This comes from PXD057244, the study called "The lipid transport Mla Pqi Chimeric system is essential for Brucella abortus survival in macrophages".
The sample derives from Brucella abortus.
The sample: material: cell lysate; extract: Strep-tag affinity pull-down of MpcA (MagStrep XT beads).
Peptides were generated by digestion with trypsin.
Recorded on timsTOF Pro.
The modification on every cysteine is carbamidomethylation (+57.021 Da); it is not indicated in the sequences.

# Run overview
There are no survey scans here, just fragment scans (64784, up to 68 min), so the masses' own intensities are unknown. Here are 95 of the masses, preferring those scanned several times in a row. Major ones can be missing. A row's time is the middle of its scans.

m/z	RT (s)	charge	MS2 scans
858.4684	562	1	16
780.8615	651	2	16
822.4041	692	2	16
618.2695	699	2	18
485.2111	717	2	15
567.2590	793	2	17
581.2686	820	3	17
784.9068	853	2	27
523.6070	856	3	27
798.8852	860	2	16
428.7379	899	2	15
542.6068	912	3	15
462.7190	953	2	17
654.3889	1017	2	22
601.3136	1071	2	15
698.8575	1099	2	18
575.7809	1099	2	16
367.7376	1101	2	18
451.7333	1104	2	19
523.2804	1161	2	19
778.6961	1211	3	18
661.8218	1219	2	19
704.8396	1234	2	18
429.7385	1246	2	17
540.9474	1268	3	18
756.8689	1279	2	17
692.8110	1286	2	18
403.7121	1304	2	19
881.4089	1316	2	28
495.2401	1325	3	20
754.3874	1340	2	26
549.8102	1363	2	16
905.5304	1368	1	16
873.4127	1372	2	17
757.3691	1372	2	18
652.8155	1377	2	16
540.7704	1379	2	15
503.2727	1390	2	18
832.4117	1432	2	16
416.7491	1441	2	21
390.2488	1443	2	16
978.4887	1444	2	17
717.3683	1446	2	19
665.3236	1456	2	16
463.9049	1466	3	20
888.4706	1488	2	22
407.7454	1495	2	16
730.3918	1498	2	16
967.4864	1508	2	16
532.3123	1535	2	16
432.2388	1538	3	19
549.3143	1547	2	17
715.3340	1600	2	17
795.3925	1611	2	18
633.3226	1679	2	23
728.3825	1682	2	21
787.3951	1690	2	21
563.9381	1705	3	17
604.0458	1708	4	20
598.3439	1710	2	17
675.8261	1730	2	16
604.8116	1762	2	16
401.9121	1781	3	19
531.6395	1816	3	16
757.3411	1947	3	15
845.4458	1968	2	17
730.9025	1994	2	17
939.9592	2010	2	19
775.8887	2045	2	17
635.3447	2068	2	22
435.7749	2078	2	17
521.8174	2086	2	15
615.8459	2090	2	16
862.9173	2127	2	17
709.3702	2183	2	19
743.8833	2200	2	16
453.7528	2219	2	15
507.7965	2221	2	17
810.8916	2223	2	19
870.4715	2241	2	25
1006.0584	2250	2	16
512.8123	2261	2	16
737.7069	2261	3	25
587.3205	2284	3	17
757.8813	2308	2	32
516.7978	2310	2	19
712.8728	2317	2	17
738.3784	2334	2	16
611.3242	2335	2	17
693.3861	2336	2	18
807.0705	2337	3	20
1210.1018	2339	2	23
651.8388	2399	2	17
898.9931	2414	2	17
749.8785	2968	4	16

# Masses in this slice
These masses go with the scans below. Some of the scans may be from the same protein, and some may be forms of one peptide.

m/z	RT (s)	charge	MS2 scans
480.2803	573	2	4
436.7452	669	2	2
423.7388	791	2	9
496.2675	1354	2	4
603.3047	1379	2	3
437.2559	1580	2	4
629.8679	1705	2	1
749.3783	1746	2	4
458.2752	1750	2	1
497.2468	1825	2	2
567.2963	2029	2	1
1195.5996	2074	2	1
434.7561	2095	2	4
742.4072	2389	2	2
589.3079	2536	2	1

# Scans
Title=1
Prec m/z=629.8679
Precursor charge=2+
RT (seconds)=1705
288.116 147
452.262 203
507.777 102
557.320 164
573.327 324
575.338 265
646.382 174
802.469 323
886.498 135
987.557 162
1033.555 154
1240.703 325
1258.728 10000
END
Peptide call: LLETGVAFRPR
Probability correct: 90%
Fragment ions:
  452.262 y8^2
  507.777 y9-H2O^2
  573.327 y10^2
  575.338 y4
  646.382 y5
  802.469 y7
  886.498 y8-NH3
  987.557 b9
  1258.728 precursor

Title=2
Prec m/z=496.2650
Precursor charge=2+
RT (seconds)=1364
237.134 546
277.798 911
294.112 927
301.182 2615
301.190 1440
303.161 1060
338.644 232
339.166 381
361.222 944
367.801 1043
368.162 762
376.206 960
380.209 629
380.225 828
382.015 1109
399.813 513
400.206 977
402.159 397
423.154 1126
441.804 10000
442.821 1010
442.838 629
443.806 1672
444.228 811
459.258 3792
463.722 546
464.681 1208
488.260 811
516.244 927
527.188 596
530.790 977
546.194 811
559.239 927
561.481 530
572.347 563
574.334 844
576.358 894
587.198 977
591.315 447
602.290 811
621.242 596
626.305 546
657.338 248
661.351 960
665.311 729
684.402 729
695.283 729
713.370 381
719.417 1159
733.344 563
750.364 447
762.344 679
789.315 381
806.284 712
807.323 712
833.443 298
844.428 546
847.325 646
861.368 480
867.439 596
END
Peptide call: ASNFLSAPGK
Probability correct: 99%
Fragment ions:
  301.190 y3
  459.258 y5
  572.347 y6
  719.417 y7

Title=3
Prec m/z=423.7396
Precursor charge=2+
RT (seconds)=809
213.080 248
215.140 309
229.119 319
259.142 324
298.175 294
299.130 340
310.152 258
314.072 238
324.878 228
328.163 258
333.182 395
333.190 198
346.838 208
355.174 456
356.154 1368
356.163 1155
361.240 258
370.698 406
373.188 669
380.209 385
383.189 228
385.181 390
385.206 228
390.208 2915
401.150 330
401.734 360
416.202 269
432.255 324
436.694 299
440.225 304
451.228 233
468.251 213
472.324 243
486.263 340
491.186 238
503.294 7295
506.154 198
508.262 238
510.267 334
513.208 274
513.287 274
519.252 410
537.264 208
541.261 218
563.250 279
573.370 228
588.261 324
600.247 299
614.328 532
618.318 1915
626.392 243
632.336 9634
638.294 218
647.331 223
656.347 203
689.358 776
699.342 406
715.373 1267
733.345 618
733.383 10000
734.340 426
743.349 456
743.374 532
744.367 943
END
Peptide call: LTEINTR
Probability correct: 99%
Fragment ions:
  215.140 b2
  259.142 y2-NH3
  373.188 y3-NH3
  390.208 y3
  486.263 y4-NH3
  503.294 y4
  614.328 y5-H2O
  632.336 y5
  715.373 y6-H2O
  733.383 y6

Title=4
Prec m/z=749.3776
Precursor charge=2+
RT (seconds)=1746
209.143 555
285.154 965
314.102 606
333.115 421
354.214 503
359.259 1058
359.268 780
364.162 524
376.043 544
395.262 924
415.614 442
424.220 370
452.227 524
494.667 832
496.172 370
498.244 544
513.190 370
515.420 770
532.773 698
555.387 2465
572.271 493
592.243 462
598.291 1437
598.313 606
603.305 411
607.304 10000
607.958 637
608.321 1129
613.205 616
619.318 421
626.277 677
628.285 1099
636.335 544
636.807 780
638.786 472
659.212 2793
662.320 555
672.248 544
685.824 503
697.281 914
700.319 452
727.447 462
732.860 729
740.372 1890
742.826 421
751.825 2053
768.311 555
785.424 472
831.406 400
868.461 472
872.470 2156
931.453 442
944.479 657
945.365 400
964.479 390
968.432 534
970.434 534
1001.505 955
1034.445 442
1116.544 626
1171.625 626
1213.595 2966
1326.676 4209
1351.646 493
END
Peptide call: GNLPDESDDPVIVK
Probability correct: 99%
Fragment ions:
  285.154 b3
  359.268 y3
  555.387 y5
  598.291 y11-H2O^2
  607.304 y11^2
  626.277 b6
  659.212 internal PDESDD
  740.372 precursor-H2O^2
  872.470 y8
  1001.505 y9
  1116.544 y10
  1213.595 y11
  1326.676 y12
  1351.646 b13

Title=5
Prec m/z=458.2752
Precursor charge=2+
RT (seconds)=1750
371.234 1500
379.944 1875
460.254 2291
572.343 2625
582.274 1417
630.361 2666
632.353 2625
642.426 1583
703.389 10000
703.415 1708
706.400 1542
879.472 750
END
Peptide call: IVAFNPVR
Probability correct: 90%
Fragment ions:
  371.234 y3
  632.353 y5
  703.389 y6

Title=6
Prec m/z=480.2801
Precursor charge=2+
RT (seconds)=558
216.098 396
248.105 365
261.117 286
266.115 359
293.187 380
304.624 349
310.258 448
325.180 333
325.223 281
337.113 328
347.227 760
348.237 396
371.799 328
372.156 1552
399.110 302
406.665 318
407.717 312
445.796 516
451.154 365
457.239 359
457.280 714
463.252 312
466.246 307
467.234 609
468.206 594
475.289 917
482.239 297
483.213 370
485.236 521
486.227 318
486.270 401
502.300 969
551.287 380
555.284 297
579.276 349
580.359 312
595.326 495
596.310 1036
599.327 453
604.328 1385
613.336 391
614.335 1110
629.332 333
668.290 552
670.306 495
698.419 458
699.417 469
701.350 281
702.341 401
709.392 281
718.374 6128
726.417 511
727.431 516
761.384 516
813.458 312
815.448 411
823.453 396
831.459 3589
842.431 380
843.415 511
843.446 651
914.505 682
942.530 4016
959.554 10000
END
Peptide call: KINEQLSK
Probability correct: 99%
Fragment ions:
  347.227 y3
  407.717 y7-NH3^2
  457.280 y4-H2O
  475.289 y4
  485.236 internal INEQ
  595.326 b5-H2O
  596.310 b5-NH3
  604.328 y5
  613.336 b5
  698.419 a6
  701.350 y6-NH3
  709.392 b6-NH3
  718.374 y6
  726.417 b6
  813.458 b7
  831.459 y7
  959.554 precursor

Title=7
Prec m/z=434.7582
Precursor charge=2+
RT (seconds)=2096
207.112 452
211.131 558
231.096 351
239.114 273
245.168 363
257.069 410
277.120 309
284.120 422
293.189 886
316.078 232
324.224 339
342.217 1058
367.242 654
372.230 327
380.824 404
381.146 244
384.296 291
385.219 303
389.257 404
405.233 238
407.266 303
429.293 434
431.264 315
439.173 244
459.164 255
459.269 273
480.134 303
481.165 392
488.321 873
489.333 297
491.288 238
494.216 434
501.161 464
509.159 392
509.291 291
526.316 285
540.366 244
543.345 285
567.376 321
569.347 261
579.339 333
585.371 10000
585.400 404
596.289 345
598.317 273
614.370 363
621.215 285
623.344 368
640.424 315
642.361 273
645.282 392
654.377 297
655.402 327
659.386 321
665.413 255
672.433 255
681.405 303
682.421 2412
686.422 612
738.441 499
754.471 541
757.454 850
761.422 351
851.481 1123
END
Peptide call: WPPVLTR
Probability correct: 95%
Fragment ions:
  293.189 y5^2
  372.230 y3-NH3
  389.257 y3
  407.266 internal PPVL
  488.321 y4
  585.371 y5
  682.421 y6

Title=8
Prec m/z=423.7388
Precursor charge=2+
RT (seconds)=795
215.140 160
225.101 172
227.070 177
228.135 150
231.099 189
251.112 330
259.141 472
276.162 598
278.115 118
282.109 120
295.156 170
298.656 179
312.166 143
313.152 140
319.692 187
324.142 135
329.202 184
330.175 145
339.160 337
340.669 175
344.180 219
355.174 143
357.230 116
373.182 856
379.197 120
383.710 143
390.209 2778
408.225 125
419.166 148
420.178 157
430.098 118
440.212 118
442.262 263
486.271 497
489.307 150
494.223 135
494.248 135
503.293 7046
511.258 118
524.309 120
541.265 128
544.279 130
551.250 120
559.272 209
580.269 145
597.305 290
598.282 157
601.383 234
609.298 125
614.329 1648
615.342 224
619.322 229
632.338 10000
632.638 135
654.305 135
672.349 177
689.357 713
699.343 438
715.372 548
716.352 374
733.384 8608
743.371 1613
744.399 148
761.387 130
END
The same precursor as scan 3 and at about the same time. Recurring here: scan 3's b2, y3, y4, y5 and y6.
Peptide call: LTEINTR
Probability correct: 99%
Fragment ions:
  215.140 b2
  228.135 internal IN
  231.099 internal TE
  259.141 y2-NH3
  276.162 y2
  344.180 b3
  373.182 y3-NH3
  390.209 y3
  486.271 y4-NH3
  503.293 y4
  614.329 y5-H2O
  632.338 y5
  672.349 b6
  715.372 y6-H2O
  716.352 y6-NH3
  733.384 y6

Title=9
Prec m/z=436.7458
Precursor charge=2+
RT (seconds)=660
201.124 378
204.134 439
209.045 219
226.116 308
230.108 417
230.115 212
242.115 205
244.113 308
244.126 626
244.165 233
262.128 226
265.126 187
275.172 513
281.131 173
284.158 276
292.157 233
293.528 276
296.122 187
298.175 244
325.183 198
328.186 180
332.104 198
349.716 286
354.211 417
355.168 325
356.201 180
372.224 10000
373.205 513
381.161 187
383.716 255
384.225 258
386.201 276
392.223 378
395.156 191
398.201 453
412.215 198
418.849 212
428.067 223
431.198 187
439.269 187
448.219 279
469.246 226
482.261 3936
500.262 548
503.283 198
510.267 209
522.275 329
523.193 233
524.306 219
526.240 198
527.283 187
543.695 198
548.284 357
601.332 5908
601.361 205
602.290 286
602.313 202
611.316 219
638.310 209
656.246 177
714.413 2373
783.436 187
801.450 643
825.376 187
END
Peptide call: ASLTQPAGK
Probability correct: 99%
Fragment ions:
  201.124 internal SL
  204.134 y2
  226.116 internal QP
  230.115 internal TQ
  244.165 a3
  275.172 y3
  354.211 y4-H2O
  372.224 y4
  373.205 b4
  392.223 y8-H2O^2
  398.201 internal TQPA
  601.332 y6
  714.413 y7
  783.436 y8-H2O
  801.450 y8

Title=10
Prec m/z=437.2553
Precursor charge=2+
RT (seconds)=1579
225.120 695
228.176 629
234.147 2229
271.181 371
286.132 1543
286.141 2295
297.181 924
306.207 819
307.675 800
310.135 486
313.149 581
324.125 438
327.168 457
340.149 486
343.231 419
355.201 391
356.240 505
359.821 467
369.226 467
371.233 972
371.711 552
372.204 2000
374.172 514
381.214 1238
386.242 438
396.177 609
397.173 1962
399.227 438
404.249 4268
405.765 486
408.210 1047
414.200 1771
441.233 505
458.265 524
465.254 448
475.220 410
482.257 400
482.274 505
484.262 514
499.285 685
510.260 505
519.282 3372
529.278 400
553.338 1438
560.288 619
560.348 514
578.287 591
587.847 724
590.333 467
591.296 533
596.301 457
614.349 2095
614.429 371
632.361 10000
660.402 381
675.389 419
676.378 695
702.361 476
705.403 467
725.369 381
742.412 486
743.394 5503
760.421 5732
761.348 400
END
Peptide call: LQLDGLSK
Probability correct: 99%
Fragment ions:
  225.120 b2-NH3
  234.147 y2
  286.141 internal LDG
  307.675 y6-H2O^2
  371.711 y7-H2O^2
  372.204 y7-NH3^2
  386.242 y4-H2O
  399.227 internal LDGL
  404.249 y4
  414.200 internal QLDG
  510.260 b5-NH3
  519.282 y5
  614.349 y6-H2O
  632.361 y6
  742.412 y7-H2O
  743.394 y7-NH3
  760.421 y7

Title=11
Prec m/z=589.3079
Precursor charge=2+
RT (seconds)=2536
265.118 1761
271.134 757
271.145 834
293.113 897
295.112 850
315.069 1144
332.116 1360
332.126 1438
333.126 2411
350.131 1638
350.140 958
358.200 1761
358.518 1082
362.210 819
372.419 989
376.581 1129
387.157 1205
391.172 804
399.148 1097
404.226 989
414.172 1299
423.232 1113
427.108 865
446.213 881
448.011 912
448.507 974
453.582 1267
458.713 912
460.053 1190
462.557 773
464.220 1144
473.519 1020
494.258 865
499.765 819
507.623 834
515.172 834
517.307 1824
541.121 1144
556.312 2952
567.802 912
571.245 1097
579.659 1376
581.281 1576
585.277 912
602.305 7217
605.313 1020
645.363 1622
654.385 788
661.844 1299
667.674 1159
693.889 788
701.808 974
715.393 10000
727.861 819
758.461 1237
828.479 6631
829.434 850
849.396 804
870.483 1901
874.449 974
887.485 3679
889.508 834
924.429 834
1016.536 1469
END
Peptide call: DSFILPCLGR
Probability correct: 90%
Fragment ions:
  332.126 b3-H2O
  350.131 b3
  358.200 y6^2
  585.277 y5-NH3
  602.305 y5
  715.393 y6
  828.479 y7

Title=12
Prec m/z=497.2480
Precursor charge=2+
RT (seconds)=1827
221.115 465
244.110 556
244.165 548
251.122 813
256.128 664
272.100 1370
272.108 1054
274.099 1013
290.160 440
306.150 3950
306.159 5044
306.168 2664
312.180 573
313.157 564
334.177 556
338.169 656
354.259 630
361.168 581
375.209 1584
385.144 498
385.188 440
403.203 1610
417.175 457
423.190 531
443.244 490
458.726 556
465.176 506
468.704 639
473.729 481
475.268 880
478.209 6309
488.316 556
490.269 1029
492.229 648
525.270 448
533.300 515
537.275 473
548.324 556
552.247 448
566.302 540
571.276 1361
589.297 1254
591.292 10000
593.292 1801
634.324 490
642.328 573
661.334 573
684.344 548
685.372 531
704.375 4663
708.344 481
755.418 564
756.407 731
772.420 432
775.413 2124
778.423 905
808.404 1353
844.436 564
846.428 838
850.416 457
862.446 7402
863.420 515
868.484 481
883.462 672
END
Peptide call: MSALIGDMR
Probability correct: 99%
Fragment ions:
  272.108 b3-H2O
  306.159 y2
  385.188 b4-H2O
  403.203 b4
  478.209 y4
  591.292 y5
  704.375 y6
  775.413 y7
  844.436 y8-H2O
  862.446 y8

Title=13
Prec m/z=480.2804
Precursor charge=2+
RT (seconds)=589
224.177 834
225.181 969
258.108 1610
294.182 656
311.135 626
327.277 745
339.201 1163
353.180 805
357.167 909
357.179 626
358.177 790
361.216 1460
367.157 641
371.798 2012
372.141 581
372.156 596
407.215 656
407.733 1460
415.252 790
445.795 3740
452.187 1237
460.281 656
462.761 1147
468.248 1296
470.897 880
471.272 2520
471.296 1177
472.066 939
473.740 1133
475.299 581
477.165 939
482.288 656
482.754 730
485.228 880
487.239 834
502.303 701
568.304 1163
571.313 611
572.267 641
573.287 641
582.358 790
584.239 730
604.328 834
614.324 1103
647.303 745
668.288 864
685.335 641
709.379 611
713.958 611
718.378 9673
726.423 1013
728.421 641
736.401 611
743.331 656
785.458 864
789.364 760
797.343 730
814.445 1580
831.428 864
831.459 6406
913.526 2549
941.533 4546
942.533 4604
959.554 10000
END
Same precursor as scan 6. Recurring here: scan 6's b6, y5, y6 and y7.
Peptide call: KINEQLSK
Probability correct: 95%
Fragment ions:
  224.177 b2-H2O
  339.201 b3-NH3
  357.179 internal INE
  468.248 b4-NH3
  471.272 precursor-H2O^2
  604.328 y5
  709.379 b6-NH3
  718.378 y6
  726.423 b6
  814.445 y7-NH3
  831.459 y7
  959.554 precursor

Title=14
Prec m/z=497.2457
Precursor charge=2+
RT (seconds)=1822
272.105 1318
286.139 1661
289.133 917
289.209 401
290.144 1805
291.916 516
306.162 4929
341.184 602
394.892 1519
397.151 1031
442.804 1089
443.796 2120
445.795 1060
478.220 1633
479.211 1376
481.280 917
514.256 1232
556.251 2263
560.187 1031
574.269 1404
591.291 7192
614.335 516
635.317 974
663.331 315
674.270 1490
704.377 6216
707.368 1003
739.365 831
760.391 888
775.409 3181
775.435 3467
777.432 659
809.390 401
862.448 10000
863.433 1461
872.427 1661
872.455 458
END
The same precursor as scan 12 and at about the same time. Shared peaks include scan 12's y2, y5, y6, y7 and y8.
Peptide call: MSALIGDMR
Probability correct: 99%
Fragment ions:
  272.105 b3-H2O
  286.139 internal IGD
  289.133 y2-NH3
  306.162 y2
  574.269 y5-NH3
  591.291 y5
  704.377 y6
  775.409 y7
  862.448 y8

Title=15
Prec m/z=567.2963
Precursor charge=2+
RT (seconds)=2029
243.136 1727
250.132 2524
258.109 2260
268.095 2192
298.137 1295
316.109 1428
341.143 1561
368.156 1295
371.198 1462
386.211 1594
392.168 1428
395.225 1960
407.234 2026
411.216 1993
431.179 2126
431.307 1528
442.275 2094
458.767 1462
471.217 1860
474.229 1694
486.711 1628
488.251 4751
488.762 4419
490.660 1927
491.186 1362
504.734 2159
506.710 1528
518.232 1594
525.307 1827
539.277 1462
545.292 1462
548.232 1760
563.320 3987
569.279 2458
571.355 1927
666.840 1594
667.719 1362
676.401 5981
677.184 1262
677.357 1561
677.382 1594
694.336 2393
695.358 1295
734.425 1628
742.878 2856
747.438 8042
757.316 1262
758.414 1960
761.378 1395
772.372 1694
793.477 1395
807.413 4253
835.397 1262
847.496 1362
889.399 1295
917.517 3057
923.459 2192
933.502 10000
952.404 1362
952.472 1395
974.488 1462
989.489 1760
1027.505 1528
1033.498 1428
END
Peptide call: AEDAALAMITK
Probability correct: 99%
Fragment ions:
  258.109 internal DAA
  316.109 b3
  563.320 y5
  676.401 y6
  747.438 y7
  933.502 y9

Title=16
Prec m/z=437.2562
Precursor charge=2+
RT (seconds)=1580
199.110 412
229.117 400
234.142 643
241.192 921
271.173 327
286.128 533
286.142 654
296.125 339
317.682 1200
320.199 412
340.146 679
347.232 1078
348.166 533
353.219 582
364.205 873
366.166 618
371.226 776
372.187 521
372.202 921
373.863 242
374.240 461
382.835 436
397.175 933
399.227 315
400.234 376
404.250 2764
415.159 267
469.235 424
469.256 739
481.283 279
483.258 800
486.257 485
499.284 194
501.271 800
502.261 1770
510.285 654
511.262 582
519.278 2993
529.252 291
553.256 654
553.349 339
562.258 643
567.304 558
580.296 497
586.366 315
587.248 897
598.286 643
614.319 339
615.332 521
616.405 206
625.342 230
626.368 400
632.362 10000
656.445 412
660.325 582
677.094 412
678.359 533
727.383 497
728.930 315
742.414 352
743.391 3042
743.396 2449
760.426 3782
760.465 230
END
Same precursor as scan 10 and at about the same time. The peaks in common include that scan's y2, y4, y5, y6 and y7.
Peptide call: LQLDGLSK
Probability correct: 99%
Fragment ions:
  229.117 internal LD
  234.142 y2
  286.142 internal LDG
  347.232 y3
  372.202 y7-NH3^2
  399.227 internal LDGL
  404.250 y4
  501.271 y5-H2O
  519.278 y5
  615.332 y6-NH3
  632.362 y6
  742.414 y7-H2O
  743.391 y7-NH3
  760.426 y7

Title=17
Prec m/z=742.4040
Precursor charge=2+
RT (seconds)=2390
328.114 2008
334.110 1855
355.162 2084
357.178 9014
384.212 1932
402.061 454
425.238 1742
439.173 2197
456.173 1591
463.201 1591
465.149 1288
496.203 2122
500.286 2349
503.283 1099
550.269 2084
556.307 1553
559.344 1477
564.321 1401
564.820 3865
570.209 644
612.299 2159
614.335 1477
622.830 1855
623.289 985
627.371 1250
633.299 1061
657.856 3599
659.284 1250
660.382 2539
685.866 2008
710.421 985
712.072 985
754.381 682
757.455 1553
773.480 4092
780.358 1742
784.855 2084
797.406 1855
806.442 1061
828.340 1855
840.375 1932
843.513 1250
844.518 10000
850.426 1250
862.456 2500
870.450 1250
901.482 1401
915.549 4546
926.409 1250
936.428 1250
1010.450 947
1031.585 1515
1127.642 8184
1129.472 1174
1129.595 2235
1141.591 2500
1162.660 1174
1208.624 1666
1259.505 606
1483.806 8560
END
Peptide call: LGADPDAALTEVIAK
Probability correct: 99%
Fragment ions:
  328.114 internal DPD
  355.162 internal PDAA
  357.178 b4
  559.344 y5
  564.321 y11^2
  685.866 y14^2
  773.480 y7
  844.518 y8
  915.549 y9
  1127.642 y11
  1483.806 precursor

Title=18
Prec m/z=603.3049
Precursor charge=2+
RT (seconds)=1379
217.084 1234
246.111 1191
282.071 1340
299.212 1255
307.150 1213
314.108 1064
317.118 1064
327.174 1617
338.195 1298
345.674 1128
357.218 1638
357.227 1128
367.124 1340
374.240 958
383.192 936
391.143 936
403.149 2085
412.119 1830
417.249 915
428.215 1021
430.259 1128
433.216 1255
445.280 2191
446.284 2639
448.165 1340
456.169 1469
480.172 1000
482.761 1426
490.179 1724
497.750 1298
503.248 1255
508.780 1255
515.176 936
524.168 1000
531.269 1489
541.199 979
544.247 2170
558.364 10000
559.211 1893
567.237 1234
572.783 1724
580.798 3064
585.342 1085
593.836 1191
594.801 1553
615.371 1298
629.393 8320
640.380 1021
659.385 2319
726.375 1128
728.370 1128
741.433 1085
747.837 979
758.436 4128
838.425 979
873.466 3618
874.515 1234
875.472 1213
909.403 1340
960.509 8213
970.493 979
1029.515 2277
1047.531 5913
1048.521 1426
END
Peptide call: SASSDEALANLK
Probability correct: 99%
Fragment ions:
  246.111 b3
  357.218 y3-NH3
  374.240 y3
  445.280 y4
  448.165 b5
  558.364 y5
  594.801 precursor-NH3^2
  629.393 y6
  758.436 y7
  873.466 y8
  960.509 y9
  1029.515 y10-H2O
  1047.531 y10

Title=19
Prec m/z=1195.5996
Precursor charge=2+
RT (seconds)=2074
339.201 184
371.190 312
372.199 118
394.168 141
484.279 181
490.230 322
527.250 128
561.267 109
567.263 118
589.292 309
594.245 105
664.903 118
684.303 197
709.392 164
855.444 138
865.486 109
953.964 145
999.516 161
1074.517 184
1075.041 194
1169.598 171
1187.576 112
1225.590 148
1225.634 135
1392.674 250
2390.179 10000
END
Peptide call: LEQLGPAPSSDQPAEPAIVGEER
Probability correct: 90%
Fragment ions:
  371.190 b3
  484.279 b4
  490.230 y4
  589.292 y5
  709.392 b7
  953.964 y19^2
  999.516 y9
  1074.517 y21^2
  1392.674 y13-H2O
  2390.179 precursor

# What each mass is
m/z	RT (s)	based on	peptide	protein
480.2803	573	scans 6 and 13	KINEQLSK	Membrane protein (Q57CH8)
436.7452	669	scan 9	ASLTQPAGK	Hypothetical disulfide bond formation protein B (Q57BN4)
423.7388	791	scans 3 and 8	LTEINTR	Membrane protein (Q57CH8)
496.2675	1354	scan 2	ASNFLSAPGK	AcrB/AcrD/AcrF multidrug efflux protein (Q57D49)
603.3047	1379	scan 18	SASSDEALANLK	Membrane protein (Q57CH8)
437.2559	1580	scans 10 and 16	LQLDGLSK	Membrane protein (Q57CH8)
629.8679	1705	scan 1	LLETGVAFRPR	Membrane protein (Q57CH8)
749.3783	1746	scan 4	GNLPDESDDPVIVK	AcrB/AcrD/AcrF multidrug efflux protein (Q57D49)
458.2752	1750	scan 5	IVAFNPVR	Oxidoreductase, molybdopterin-binding, hypothetical (Q579D7)
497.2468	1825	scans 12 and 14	MSALIGDMR	Membrane protein (Q57CH8)
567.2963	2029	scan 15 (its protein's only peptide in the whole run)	AEDAALAMITK	D-alanyl-D-alanine carboxypeptidase (Q57CW7) (rests on one peptide)
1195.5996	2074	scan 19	LEQLGPAPSSDQPAEPAIVGEER	Membrane protein (Q57CH8)
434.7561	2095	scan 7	WPPVLTR	Hypothetical disulfide bond formation protein B (Q57BN4)
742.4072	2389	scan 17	LGADPDAALTEVIAK	AcrB/AcrD/AcrF multidrug efflux protein (Q57D49)
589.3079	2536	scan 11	DSFILPCLGR	Oxidoreductase, molybdopterin-binding, hypothetical (Q579D7)

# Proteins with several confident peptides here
- Scans 1, 3, 6, 8, 10, 12, 13, 14, 16, 18 and 19: 7 peptides of Membrane protein (BruAb1_1322, Q57CH8). These scans cover residues 88-115, 117-157 and 184-192 of its 858 residues.
- Scans 2, 4 and 17: 3 peptides of AcrB/AcrD/AcrF multidrug efflux protein (BruAb1_1094, Q57D49). These scans cover residues 97-111, 117-130 and 209-218 of its 1029 residues.
- Scans 5 and 11: 2 peptides of Oxidoreductase, molybdopterin-binding, hypothetical (BruAb2_0314, Q579D7). These scans cover residues 245-252 and 508-517 of its 770 residues.
- Scans 7 and 9: 2 peptides of Hypothetical disulfide bond formation protein B (BruAb1_1630, Q57BN4). These scans cover residues 2-10 and 70-76 of its 172 residues.